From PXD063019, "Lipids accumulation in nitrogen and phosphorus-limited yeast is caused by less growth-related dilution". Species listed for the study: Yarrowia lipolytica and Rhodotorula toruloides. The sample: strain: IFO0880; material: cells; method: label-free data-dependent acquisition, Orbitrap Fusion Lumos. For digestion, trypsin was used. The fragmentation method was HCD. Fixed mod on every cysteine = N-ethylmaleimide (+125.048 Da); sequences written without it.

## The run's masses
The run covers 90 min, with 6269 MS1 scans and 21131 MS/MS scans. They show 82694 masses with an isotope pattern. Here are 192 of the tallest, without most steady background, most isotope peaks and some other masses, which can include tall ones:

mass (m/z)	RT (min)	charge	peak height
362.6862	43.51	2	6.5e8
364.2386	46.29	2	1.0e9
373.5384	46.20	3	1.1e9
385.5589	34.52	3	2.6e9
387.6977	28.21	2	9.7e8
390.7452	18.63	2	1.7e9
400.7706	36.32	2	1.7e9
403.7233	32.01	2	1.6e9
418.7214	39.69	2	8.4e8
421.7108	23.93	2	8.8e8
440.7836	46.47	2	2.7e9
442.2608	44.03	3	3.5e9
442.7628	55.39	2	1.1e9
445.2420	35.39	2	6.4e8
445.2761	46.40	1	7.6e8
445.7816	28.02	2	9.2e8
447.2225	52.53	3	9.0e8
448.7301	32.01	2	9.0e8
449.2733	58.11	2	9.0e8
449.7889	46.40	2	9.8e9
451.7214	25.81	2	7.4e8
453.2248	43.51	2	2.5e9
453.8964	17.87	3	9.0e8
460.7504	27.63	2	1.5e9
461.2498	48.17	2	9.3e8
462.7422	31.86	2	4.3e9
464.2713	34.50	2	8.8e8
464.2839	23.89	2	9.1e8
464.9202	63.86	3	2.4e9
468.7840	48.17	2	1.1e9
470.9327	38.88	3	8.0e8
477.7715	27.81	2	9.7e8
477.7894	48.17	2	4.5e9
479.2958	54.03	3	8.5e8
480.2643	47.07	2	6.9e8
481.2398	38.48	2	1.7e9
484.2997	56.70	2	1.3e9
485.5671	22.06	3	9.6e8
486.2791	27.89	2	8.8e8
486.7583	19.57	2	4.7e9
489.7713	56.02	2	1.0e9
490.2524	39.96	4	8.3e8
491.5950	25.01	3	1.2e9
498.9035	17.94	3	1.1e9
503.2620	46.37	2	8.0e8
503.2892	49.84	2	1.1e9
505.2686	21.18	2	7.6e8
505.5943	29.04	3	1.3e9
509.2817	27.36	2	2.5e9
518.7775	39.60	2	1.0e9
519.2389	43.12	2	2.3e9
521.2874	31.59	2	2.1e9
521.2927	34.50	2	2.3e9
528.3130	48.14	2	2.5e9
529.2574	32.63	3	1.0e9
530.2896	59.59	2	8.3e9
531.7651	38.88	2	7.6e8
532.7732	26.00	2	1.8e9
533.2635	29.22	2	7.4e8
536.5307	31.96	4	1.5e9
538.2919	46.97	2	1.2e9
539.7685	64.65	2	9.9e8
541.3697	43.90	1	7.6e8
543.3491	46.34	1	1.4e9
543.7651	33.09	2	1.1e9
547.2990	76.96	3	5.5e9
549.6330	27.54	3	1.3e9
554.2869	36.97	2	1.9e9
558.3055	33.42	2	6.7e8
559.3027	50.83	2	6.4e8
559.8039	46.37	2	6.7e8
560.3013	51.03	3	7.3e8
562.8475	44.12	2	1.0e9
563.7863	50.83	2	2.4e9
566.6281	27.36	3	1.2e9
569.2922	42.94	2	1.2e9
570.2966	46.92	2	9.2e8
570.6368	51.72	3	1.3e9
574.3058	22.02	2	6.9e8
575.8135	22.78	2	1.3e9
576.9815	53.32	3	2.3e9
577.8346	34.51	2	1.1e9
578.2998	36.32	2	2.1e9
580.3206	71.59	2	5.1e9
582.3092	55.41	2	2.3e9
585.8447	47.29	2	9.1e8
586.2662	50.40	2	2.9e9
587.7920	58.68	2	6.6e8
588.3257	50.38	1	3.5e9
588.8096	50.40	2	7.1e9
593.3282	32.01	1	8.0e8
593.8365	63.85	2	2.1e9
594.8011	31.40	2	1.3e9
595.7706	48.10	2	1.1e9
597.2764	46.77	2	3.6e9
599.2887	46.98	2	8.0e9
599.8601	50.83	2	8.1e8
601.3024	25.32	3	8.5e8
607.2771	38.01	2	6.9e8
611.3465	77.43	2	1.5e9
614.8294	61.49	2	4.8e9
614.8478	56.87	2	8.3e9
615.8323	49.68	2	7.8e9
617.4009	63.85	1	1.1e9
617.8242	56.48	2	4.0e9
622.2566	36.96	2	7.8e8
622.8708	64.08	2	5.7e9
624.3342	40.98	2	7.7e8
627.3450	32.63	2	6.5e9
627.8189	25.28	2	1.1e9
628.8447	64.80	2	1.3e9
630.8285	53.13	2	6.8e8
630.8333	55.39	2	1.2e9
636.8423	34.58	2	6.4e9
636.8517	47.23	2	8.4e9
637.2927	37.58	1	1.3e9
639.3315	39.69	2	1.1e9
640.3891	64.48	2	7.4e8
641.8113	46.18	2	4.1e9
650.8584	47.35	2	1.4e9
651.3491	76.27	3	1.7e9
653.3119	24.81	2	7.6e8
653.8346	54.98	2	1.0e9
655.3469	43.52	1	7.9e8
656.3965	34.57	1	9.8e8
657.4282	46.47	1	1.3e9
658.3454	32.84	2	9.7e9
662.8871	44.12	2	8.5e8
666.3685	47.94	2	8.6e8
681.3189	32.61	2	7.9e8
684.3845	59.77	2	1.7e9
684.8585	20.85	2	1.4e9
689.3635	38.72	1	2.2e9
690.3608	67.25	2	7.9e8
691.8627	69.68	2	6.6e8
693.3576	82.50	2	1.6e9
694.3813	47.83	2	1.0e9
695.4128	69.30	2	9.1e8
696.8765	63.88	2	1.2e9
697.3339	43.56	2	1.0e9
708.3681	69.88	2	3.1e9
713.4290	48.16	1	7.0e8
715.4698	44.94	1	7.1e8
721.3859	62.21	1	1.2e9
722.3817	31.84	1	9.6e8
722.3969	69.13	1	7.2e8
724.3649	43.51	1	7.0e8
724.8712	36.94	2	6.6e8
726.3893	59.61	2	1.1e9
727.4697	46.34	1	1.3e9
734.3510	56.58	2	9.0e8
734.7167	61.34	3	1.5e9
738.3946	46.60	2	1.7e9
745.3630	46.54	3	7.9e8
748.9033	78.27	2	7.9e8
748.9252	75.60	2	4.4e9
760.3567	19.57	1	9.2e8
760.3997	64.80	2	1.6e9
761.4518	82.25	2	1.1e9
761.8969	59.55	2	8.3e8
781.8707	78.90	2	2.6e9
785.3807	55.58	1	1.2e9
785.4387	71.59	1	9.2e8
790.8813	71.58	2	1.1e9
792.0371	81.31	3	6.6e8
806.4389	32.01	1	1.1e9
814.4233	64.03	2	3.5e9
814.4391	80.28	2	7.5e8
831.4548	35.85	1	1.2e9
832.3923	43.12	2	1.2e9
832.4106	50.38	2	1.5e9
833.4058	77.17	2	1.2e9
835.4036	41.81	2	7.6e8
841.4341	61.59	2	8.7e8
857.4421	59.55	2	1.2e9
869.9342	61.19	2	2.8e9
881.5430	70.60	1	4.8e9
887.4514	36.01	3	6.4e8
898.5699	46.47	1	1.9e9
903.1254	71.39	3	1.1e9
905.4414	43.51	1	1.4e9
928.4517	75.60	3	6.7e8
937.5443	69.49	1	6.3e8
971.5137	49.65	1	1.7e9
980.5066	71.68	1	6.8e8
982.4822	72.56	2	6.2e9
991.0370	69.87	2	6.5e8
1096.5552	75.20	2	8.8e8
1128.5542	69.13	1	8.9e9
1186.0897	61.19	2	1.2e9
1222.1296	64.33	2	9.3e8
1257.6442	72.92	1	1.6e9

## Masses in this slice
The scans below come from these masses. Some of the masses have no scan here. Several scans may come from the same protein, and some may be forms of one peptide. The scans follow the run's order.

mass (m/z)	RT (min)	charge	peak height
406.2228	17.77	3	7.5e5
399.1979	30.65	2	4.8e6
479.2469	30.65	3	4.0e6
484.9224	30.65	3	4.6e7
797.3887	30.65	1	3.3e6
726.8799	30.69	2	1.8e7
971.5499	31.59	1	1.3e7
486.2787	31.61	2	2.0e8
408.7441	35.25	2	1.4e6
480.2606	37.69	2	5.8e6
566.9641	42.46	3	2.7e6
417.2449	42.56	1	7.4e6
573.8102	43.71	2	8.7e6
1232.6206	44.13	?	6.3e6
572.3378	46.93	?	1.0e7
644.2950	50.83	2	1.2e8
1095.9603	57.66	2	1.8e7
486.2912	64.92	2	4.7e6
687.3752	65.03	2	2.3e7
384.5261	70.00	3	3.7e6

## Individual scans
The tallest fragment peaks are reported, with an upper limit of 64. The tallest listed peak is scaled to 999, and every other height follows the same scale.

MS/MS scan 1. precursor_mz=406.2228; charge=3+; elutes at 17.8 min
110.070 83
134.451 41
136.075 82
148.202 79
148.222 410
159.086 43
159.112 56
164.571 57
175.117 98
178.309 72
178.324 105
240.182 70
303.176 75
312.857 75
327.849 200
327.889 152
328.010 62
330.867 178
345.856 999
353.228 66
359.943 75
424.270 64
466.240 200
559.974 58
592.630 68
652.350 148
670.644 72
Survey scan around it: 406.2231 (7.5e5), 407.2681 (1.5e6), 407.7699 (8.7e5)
Match: RPVAGGNVYQR (very strong, 99%)
From: RHTO0S04e07778g1_1 (RHTO0S_04e07778g, A0A061AWA5)
Identified fragments:
ion	m/z
imm. Y	136.075
y1	175.117
y2	303.176
b3	353.228
y3	466.240
b7	652.350

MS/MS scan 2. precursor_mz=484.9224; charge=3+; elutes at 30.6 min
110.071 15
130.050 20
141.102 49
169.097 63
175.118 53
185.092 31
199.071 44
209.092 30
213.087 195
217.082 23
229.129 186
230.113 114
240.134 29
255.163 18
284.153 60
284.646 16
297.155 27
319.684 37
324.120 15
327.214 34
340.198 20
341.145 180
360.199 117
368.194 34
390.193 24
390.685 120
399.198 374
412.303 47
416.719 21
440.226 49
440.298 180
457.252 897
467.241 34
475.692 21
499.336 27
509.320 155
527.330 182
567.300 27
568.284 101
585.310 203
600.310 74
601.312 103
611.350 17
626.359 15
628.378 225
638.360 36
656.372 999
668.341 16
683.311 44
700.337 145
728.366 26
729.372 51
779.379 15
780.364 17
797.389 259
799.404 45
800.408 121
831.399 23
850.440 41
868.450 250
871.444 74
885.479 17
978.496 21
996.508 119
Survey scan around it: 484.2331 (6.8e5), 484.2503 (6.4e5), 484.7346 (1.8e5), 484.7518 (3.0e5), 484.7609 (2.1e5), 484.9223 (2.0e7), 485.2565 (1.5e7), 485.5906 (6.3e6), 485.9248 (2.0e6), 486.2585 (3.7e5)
Match: RLGLSEPDQPGQR (very strong, 99%)
From: BY PROTMAP: gi|472582556|gb|EMS20234.1| zinc-binding oxidoreductase [Rhodosporidium toruloides NP11] gi|647399124|emb|CDR43607.1| RHTO0S08e03422g1_1 [Rhodosporidium toruloides] (FGENESH: predicted gene_5.398, A0A0K3CEK0)
Identified fragments:
ion	m/z
y1	175.118
internal PD-CO	185.092
internal SE-H2O	199.071
internal PD	213.087
internal SE	217.082
y4^2	229.129
b5-H2O^2	255.163
y5-NH3^2	284.646
b6-H2O^2	319.684
b3	327.214
internal PDQ	341.145
y3	360.199
y7-H2O^2	390.193
y7-NH3^2	390.685
y7^2	399.198
a4	412.303
y4-NH3	440.226
b4	440.298
y4	457.252
a5	499.336
b5-H2O	509.320
b5	527.330
y5-NH3	568.284
y5	585.310
a6	628.378
b6-H2O	638.360
b6	656.372
y6-NH3	683.311
y6	700.337
y7-H2O	779.379
y7-NH3	780.364
y7	797.389
b8-H2O	850.440
b8	868.450
b9-H2O	978.496
b9	996.508

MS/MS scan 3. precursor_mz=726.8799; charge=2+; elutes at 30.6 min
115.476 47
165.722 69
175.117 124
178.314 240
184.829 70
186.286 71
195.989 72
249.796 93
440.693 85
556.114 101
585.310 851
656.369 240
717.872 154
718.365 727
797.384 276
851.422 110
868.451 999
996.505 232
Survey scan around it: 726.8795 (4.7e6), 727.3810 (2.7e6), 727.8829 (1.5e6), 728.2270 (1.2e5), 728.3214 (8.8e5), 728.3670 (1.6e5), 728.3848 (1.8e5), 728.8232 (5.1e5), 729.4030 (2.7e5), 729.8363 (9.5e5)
Same neutral mass as scan 2, in a different charge state and at about the same time. Recurring here: that scan's b6, b8, b9, y1, y5 and y7.
Match: RLGLSEPDQPGQR (strong, 90%)
From: BY PROTMAP: gi|472582556|gb|EMS20234.1| zinc-binding oxidoreductase [Rhodosporidium toruloides NP11] gi|647399124|emb|CDR43607.1| RHTO0S08e03422g1_1 [Rhodosporidium toruloides] (FGENESH: predicted gene_5.398, A0A0K3CEK0)
Identified fragments:
ion	m/z
y1	175.117
y5	585.310
b6	656.369
p-H2O^2	717.872
p-NH3^2	718.365
y7	797.384
b8-NH3	851.422
b8	868.451
b9	996.505

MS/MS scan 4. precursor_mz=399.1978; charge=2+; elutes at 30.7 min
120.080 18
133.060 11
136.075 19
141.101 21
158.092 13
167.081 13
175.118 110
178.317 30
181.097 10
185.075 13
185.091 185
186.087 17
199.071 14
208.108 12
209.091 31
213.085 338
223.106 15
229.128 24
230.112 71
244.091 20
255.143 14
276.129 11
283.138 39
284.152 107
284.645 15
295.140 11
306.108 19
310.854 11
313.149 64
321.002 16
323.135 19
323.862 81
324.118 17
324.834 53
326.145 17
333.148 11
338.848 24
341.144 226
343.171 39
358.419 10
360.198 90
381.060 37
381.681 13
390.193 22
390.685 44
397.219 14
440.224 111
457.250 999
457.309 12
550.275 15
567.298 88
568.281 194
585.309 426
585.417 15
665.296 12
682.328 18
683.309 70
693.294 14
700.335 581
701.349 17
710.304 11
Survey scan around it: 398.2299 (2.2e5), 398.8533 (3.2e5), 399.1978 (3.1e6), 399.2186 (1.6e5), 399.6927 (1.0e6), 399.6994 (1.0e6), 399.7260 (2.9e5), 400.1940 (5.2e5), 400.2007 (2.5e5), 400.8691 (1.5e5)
Against scan 3, this peptide measures about 655.36 Da lighter. Shared peaks include scan 3's y1 and y5. Moved by the same mass: that scan's b8 to 213.085 (b2 here), b9 to 341.144 (b3 here).
Match: PDQPGQR (very strong, 99%)
From: BY PROTMAP: gi|472582556|gb|EMS20234.1| zinc-binding oxidoreductase [Rhodosporidium toruloides NP11] gi|647399124|emb|CDR43607.1| RHTO0S08e03422g1_1 [Rhodosporidium toruloides] (FGENESH: predicted gene_5.398, A0A0K3CEK0)
Identified fragments:
ion	m/z
y1-NH3	158.092
y1	175.118
a2	185.091
internal GQ	186.087
b2	213.085
y4^2	229.128
internal DQ	244.091
internal QPG	283.138
y5-NH3^2	284.645
a3	313.149
b3-H2O	323.135
b3-NH3	324.118
b3	341.144
y3-NH3	343.171
y3	360.198
p-H2O^2	390.193
p-NH3^2	390.685
y4-NH3	440.224
y4	457.250
y5-NH3	568.281
y5	585.309
y6-H2O	682.328
y6-NH3	683.309
y6	700.335

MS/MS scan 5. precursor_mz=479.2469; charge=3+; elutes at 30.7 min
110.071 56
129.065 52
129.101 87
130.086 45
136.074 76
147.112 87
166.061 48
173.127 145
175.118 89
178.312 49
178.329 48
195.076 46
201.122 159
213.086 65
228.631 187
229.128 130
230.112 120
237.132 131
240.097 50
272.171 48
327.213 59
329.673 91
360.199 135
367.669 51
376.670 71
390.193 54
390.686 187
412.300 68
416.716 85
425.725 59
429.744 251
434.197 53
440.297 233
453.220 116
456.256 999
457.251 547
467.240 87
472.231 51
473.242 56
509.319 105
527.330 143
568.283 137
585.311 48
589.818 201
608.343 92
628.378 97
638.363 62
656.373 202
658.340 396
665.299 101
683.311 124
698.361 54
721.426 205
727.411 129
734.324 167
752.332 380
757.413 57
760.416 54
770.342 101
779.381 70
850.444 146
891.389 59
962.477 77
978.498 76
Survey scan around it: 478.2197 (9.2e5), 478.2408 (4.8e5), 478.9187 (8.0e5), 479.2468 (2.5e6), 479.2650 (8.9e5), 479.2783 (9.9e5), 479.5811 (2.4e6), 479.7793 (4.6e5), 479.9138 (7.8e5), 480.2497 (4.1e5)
Compared with scan 3, the neutral mass is about 17.03 Da lighter. The peaks in common include that scan's b6 and y1. Moved by the same mass: scan 3's y5 to 568.283.
Match: RLGLSEPDQ[Ammonia-loss]PGQR (moderate, 65%)
From: BY PROTMAP: gi|472582556|gb|EMS20234.1| zinc-binding oxidoreductase [Rhodosporidium toruloides NP11] gi|647399124|emb|CDR43607.1| RHTO0S08e03422g1_1 [Rhodosporidium toruloides] (FGENESH: predicted gene_5.398, A0A0K3CEK0), if the peptide is right
Identified fragments:
ion	m/z
y1	175.118
y4^2	229.128
b3	327.213
y3	360.199
y7^2	390.686
a4	412.300
b8-H2O^2	425.725
b4	440.297
y4	457.251
p-H2O^3	473.242
b5-H2O	509.319
b5	527.330
y5	568.283
a6	628.378
b6-H2O	638.363
b6	656.373
y6-H2O	665.299
y6	683.311
b8-H2O	850.444
y8-H2O	891.389

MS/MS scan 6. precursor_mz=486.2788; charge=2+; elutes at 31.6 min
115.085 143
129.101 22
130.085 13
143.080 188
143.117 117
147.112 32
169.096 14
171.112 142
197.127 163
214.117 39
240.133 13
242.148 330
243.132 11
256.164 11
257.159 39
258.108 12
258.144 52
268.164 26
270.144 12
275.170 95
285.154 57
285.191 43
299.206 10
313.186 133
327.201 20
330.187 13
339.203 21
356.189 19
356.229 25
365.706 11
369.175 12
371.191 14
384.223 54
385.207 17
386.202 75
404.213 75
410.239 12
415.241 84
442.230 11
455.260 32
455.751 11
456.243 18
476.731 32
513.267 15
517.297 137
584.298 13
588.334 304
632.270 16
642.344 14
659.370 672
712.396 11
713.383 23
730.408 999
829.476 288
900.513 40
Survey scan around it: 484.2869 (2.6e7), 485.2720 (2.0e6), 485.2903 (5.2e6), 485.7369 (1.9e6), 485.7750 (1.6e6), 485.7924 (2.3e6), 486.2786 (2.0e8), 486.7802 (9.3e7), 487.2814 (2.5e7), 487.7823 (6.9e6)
Match: AVAAELAAQK (very strong, 99%)
From: RHTO0S04e04830g1_1 (RHTO0S_04e04830g, A0A061APC5)
Identified fragments:
ion	m/z
internal AA-CO	115.085
y1-H2O	129.101
y1-NH3	130.085
internal AA	143.080
a2	143.117
y1	147.112
b2	171.112
b3	242.148
internal EL	243.132
internal LAA	256.164
y2-H2O	257.159
y2-NH3	258.144
y2	275.170
a4	285.191
b4	313.186
y6^2	330.187
y7^2	365.706
internal VAAE	371.191
internal LAAQ	384.223
internal AAEL	385.207
b5	442.230
y6-NH3	642.344
y6	659.370
y7-H2O	712.396
y7-NH3	713.383
y7	730.408
y9	900.513

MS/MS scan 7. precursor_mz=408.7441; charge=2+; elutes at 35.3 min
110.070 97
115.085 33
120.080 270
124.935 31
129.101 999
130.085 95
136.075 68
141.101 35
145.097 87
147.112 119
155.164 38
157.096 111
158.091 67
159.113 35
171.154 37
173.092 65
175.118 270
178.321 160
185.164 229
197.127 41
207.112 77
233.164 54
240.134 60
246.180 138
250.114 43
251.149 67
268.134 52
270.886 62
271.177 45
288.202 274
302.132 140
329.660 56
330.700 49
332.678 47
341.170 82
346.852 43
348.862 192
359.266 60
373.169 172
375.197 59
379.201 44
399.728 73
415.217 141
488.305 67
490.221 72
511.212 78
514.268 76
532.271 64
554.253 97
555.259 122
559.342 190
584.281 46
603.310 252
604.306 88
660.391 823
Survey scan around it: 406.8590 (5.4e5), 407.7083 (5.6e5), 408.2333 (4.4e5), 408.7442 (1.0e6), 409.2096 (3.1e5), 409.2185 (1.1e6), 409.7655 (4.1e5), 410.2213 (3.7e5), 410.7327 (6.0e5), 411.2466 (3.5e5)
Match: GVTAELVK (strong, 95%)
From: Alpha/Beta hydrolase fold (FGENESH: predicted gene_9.254, A0A0K3CK31)
Identified fragments:
ion	m/z
a2	129.101
y1-NH3	130.085
y1	147.112
b2	157.096
b3-H2O	240.134
y2	246.180
internal TAE	302.132
y6^2	330.700
y3	359.266
internal TAEL	415.217
y4	488.305
y5	559.342
y6	660.391

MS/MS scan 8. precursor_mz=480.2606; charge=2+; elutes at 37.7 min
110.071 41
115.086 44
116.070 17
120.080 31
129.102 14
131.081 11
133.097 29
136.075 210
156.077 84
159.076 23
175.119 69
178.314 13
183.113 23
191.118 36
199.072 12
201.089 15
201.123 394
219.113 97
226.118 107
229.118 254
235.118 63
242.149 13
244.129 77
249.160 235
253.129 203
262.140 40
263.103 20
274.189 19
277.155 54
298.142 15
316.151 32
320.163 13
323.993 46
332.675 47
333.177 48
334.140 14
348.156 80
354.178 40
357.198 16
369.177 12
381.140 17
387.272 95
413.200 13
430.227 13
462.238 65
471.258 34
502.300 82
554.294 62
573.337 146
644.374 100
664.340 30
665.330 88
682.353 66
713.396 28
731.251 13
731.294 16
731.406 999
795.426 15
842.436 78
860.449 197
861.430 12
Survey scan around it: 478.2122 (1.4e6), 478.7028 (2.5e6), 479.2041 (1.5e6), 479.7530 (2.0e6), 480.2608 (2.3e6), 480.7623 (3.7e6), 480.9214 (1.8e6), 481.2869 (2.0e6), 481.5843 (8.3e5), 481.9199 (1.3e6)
Match: VESAADLVR (very strong, 99%)
From: FGENESH: predicted gene_15.147 protein (FGENESH: predicted gene_15.147, A0A0K3CRA3)
Identified fragments:
ion	m/z
internal SA-CO	131.081
internal SA	159.076
y1	175.119
a2	201.123
b2	229.118
y2	274.189
b3-H2O	298.142
b3	316.151
y7-H2O^2	357.198
b4-H2O	369.177
y3	387.272
p-H2O^2	471.258
y4	502.300
y5	573.337
y6	644.374
y7-H2O	713.396
y7	731.406
y8-H2O	842.436
y8	860.449

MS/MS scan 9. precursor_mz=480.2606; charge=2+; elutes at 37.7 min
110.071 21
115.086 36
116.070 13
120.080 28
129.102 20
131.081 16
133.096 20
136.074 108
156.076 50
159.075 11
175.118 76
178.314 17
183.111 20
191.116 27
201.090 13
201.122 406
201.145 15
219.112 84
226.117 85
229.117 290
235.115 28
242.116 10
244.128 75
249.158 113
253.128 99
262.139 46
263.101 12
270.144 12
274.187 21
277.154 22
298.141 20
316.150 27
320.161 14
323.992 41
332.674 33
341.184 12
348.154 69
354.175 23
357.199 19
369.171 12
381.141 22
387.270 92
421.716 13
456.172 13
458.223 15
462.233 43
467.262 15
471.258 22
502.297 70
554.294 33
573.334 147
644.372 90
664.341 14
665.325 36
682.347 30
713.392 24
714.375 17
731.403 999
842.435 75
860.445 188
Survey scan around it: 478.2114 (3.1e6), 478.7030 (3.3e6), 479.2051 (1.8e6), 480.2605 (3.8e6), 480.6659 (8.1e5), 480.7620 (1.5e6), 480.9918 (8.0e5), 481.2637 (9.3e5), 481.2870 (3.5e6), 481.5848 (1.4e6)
Same precursor as scan 8 and at about the same time. Recurring here: scan 8's y1, y2, y3, y4, y5, y6, y7 and y8.
Match: VESAADLVR (very strong, 99%)
From: FGENESH: predicted gene_15.147 protein (FGENESH: predicted gene_15.147, A0A0K3CRA3)
Identified fragments:
ion	m/z
internal SA-CO	131.081
internal SA	159.075
y1	175.118
a2	201.122
b2	229.117
y2	274.187
b3-H2O	298.141
b3	316.150
y7-H2O^2	357.199
y3	387.270
b5	458.223
p-H2O^2	471.258
y4	502.297
y5	573.334
y6	644.372
y7-H2O	713.392
y7-NH3	714.375
y7	731.403
y8-H2O	842.435
y8	860.445

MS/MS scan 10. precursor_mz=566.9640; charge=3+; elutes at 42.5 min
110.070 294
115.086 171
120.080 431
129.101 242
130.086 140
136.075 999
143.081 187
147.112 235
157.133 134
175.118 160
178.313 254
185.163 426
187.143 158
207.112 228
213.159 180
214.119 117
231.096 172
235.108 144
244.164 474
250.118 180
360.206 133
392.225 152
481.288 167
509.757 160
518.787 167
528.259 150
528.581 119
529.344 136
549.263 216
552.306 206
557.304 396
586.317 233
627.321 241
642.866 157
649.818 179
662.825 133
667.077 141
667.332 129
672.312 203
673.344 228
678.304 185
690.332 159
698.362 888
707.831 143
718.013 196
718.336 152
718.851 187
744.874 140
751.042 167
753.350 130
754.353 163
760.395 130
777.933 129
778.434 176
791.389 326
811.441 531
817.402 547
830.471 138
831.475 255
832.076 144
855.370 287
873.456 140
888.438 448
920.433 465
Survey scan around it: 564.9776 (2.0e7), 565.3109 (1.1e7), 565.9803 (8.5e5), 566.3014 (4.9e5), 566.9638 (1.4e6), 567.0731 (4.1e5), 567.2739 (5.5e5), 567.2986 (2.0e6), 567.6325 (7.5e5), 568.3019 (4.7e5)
Match: AGYHVVAIAGSSQDVPK (very strong, 99%)
From: BY PROTMAP: gi|472582556|gb|EMS20234.1| zinc-binding oxidoreductase [Rhodosporidium toruloides NP11] gi|647399124|emb|CDR43607.1| RHTO0S08e03422g1_1 [Rhodosporidium toruloides] (FGENESH: predicted gene_5.398, A0A0K3CEK0)
Identified fragments:
ion	m/z
imm. H	110.070
y1-H2O	129.101
y1-NH3	130.086
imm. Y	136.075
y1	147.112
y2	244.164
b5	528.259
y5	586.317
b6	627.321
y6	673.344
b7	698.362
b8	811.441
y8	817.402
y9	888.438

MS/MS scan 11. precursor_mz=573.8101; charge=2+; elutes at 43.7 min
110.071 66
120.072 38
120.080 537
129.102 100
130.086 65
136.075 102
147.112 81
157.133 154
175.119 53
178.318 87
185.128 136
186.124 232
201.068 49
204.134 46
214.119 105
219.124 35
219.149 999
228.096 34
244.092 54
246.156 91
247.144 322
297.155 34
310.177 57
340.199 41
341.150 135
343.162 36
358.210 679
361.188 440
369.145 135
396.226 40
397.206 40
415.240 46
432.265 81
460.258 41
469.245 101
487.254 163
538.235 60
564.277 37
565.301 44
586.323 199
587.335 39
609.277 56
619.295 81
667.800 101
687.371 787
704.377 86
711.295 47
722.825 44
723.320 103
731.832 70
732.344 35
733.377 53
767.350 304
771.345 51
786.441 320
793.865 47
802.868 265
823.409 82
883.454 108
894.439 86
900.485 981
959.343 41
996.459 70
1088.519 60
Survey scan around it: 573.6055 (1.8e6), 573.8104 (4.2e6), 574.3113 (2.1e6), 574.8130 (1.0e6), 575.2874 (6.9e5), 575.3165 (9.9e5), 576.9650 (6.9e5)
Match: FVNVTVQ[Deamidated]PGGK (very strong, 99%)
From: Mini-chromosome maintenance complex-binding protein (Rt10032_c16g5595, A0A511KMH3)
Identified fragments:
ion	m/z
imm. F	120.080
y1-H2O	129.102
y1-NH3	130.086
y1	147.112
y2-H2O	186.124
y2	204.134
internal VN	214.119
a2	219.149
b2	247.144
y4-H2O	340.199
internal Q[Deamidated]PGG	341.150
y4	358.210
b3	361.188
a4	432.265
b4	460.258
y5	487.254
p-NH3^2	565.301
y6	586.323
y7	687.371
y8	786.441
y9-NH3	883.454
y9	900.485

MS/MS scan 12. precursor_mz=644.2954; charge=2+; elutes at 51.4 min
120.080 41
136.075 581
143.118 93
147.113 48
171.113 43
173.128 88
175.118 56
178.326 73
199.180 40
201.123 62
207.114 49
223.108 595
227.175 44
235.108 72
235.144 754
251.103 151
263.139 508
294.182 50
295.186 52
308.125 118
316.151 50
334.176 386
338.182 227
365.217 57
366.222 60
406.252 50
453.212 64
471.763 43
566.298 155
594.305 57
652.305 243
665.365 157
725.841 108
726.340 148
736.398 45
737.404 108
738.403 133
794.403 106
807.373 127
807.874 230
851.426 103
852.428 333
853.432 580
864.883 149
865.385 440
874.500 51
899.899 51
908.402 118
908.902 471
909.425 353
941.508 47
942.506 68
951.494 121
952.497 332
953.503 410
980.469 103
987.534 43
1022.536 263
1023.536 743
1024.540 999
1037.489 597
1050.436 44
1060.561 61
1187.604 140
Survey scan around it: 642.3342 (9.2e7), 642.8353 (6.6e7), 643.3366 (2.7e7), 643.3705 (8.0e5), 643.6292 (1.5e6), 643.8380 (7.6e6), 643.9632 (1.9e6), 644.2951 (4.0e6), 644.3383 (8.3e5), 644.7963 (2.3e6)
Match: SYGADEVLDYR (very strong, 99%)
From: BY PROTMAP: gi|472582556|gb|EMS20234.1| zinc-binding oxidoreductase [Rhodosporidium toruloides NP11] gi|647399124|emb|CDR43607.1| RHTO0S08e03422g1_1 [Rhodosporidium toruloides] (FGENESH: predicted gene_5.398, A0A0K3CEK0)
Identified fragments:
ion	m/z
imm. Y	136.075
y1	175.118
a2	223.108
b2	251.103
b3	308.125
y2	338.182
y3	453.212
y4	566.298
y5	665.365
y6	794.403
y7	909.425
y8	980.469
y9	1037.489

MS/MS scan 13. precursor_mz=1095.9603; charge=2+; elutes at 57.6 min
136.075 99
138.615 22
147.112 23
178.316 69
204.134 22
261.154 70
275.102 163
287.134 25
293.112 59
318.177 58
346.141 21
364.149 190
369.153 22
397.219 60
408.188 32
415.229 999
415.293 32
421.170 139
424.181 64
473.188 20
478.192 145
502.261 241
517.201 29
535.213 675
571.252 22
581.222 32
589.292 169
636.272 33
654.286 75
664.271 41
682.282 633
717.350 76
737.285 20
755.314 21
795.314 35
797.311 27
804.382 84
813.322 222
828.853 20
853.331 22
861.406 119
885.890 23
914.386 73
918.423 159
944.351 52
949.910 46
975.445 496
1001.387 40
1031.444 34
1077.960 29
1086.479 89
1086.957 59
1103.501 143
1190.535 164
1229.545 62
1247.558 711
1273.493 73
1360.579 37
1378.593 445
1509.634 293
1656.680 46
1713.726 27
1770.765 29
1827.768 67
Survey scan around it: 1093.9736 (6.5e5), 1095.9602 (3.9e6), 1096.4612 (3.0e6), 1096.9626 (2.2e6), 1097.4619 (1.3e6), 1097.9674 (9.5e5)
Match: [Acetyl]-SYAGGGFMMGSQGGGSQSSPGGGK (very strong, 99%)
From: a variant or close relative of Mini-chromosome maintenance complex-binding protein (Rt10032_c16g5595, A0A511KMH3)
Identified fragments:
ion	m/z
imm. Y	136.075
y1	147.112
y2	204.134
y3	261.154
b2-H2O	275.102
b2	293.112
y4	318.177
b3-H2O	346.141
b3	364.149
y5	415.229
b4	421.170
b5	478.192
y6	502.261
b6-H2O	517.201
b6	535.213
y7	589.292
a7	654.286
b7-H2O	664.271
b7	682.282
y8	717.350
y17^2	755.314
b8-H2O	795.314
y9	804.382
b8	813.322
y18^2	828.853
y10	861.406
y21^2	914.386
y11	918.423
b9	944.351
y22^2	949.910
y12	975.445
b10	1001.387
y23^2	1031.444
y13-NH3	1086.479
p-H2O^2	1086.957
y13	1103.501
y14	1190.535
y15-H2O	1229.545
y15	1247.558
b13	1273.493
y16-H2O	1360.579
y16	1378.593
y17	1509.634
y19	1713.726
y20	1770.765
y21	1827.768

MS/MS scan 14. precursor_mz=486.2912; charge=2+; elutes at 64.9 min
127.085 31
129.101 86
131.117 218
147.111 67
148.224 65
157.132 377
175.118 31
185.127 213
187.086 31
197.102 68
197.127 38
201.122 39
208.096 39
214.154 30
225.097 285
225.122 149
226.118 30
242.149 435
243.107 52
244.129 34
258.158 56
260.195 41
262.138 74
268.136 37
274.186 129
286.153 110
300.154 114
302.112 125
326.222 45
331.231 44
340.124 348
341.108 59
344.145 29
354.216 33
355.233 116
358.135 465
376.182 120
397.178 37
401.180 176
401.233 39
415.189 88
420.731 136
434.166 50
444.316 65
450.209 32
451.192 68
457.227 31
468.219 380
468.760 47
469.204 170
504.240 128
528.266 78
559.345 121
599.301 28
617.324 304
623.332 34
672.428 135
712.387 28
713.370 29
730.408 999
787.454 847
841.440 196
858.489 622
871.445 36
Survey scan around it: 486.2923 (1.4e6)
Match: LADLDLALK (very strong, 99%)
From: Mini-chromosome maintenance complex-binding protein (Rt10032_c16g5595, A0A511KMH3)
Identified fragments:
ion	m/z
y1-H2O	129.101
y1	147.111
a2	157.132
b2	185.127
y2	260.195
b3	300.154
y3	331.231
internal DLD	344.145
y4	444.316
internal DLDL	457.227
b5	528.266
y5	559.345
b6-H2O	623.332
y6	672.428
b7	712.387
y7	787.454
y8	858.489

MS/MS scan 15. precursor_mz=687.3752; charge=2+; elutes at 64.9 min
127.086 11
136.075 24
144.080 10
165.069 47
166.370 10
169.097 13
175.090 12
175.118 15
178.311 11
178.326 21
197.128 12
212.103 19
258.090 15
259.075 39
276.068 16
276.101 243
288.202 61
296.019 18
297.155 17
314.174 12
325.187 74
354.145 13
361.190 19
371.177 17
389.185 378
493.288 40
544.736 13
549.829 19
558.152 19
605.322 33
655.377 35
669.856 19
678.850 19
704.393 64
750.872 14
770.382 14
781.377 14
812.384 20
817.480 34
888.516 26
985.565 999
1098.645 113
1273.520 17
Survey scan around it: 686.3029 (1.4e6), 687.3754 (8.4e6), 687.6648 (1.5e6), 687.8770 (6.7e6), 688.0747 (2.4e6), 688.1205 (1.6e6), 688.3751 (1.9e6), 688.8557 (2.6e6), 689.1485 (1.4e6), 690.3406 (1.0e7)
Match: M[Oxidation]QLPAIVTTDLR (very strong, 99%)
From: Probable electron transfer flavoprotein subunit beta (RHTO0S_09e04148g, A0A061BBX0)
Identified fragments:
ion	m/z
internal PA	169.097
y1	175.118
b2-CH4SO	212.103
b2-H2O	258.090
b2-NH3	259.075
b2	276.101
y2	288.202
b3-CH4SO	325.187
a3	361.190
b3-H2O	371.177
b3	389.185
y9^2	493.288
y10^2	549.829
y5	605.322
p-CH4SO^2	655.377
y6	704.393
y7	817.480
y8	888.516
y9	985.565
y10	1098.645

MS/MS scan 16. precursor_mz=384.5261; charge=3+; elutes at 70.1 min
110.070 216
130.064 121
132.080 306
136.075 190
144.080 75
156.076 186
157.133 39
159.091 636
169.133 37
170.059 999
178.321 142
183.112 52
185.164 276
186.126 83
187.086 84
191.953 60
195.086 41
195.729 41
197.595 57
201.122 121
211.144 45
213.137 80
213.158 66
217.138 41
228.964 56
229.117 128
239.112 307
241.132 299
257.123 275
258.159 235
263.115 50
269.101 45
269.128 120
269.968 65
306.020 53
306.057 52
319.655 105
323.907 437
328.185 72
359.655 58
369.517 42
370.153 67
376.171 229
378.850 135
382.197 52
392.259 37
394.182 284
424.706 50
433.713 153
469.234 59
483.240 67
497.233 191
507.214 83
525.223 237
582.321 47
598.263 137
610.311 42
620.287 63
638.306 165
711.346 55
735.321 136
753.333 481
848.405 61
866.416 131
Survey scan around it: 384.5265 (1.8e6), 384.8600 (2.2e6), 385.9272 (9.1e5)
Match: not identified

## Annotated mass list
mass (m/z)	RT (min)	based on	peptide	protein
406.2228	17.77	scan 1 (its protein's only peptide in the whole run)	RPVAGGNVYQR	RHTO0S04e07778g1_1 (A0A061AWA5) (rests on one peptide)
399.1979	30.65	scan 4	PDQPGQR	BY PROTMAP: gi|472582556|gb|EMS20234.1| zinc-binding oxidoreductase [Rhodosporidium toruloides NP11] gi|647399124|emb|CDR43607.1| RHTO0S08e03422g1_1 [Rhodosporidium toruloides] (A0A0K3CEK0)
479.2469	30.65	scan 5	RLGLSEPDQ[Ammonia-loss]PGQR (uncertain)	BY PROTMAP: gi|472582556|gb|EMS20234.1| zinc-binding oxidoreductase [Rhodosporidium toruloides NP11] gi|647399124|emb|CDR43607.1| RHTO0S08e03422g1_1 [Rhodosporidium toruloides] (A0A0K3CEK0), if the peptide is right
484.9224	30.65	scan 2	RLGLSEPDQPGQR	BY PROTMAP: gi|472582556|gb|EMS20234.1| zinc-binding oxidoreductase [Rhodosporidium toruloides NP11] gi|647399124|emb|CDR43607.1| RHTO0S08e03422g1_1 [Rhodosporidium toruloides] (A0A0K3CEK0)
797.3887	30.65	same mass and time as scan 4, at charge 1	PDQPGQR	BY PROTMAP: gi|472582556|gb|EMS20234.1| zinc-binding oxidoreductase [Rhodosporidium toruloides NP11] gi|647399124|emb|CDR43607.1| RHTO0S08e03422g1_1 [Rhodosporidium toruloides] (A0A0K3CEK0)
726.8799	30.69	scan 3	RLGLSEPDQPGQR	BY PROTMAP: gi|472582556|gb|EMS20234.1| zinc-binding oxidoreductase [Rhodosporidium toruloides NP11] gi|647399124|emb|CDR43607.1| RHTO0S08e03422g1_1 [Rhodosporidium toruloides] (A0A0K3CEK0)
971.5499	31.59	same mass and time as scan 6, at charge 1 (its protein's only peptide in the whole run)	AVAAELAAQK	RHTO0S04e04830g1_1 (A0A061APC5) (rests on one peptide)
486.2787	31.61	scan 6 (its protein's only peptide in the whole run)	AVAAELAAQK	RHTO0S04e04830g1_1 (A0A061APC5) (rests on one peptide)
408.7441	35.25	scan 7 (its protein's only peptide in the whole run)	GVTAELVK	Alpha/Beta hydrolase fold (A0A0K3CK31) (rests on one peptide)
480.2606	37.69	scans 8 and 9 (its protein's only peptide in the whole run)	VESAADLVR	FGENESH: predicted gene_15.147 protein (A0A0K3CRA3) (rests on one peptide)
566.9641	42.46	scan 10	AGYHVVAIAGSSQDVPK	BY PROTMAP: gi|472582556|gb|EMS20234.1| zinc-binding oxidoreductase [Rhodosporidium toruloides NP11] gi|647399124|emb|CDR43607.1| RHTO0S08e03422g1_1 [Rhodosporidium toruloides] (A0A0K3CEK0)
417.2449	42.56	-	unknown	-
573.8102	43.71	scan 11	FVNVTVQ[Deamidated]PGGK	Mini-chromosome maintenance complex-binding protein (A0A511KMH3)
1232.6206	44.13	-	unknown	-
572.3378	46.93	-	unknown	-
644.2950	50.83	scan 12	SYGADEVLDYR	BY PROTMAP: gi|472582556|gb|EMS20234.1| zinc-binding oxidoreductase [Rhodosporidium toruloides NP11] gi|647399124|emb|CDR43607.1| RHTO0S08e03422g1_1 [Rhodosporidium toruloides] (A0A0K3CEK0)
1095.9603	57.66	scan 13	[Acetyl]-SYAGGGFMMGSQGGGSQSSPGGGK	a variant or close relative of Mini-chromosome maintenance complex-binding protein (A0A511KMH3)
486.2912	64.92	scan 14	LADLDLALK	Mini-chromosome maintenance complex-binding protein (A0A511KMH3)
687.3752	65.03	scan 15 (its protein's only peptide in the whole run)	M[Oxidation]QLPAIVTTDLR	Probable electron transfer flavoprotein subunit beta (A0A061BBX0) (rests on one peptide)
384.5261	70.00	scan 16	unknown	-

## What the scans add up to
- Scans 2, 3, 4, 10 and 12: 4 peptides of BY PROTMAP: gi|472582556|gb|EMS20234.1| zinc-binding oxidoreductase [Rhodosporidium toruloides NP11] gi|647399124|emb|CDR43607.1| RHTO0S08e03422g1_1 [Rhodosporidium toruloides] (FGENESH: predicted gene_5.398, A0A0K3CEK0). These scans cover residues 132-144 and 168-195 of its 337 residues. Scan 5 may belong here too.
- Scans 11, 13 and 14: 3 peptides of Mini-chromosome maintenance complex-binding protein (Rt10032_c16g5595, A0A511KMH3) or of its close relatives.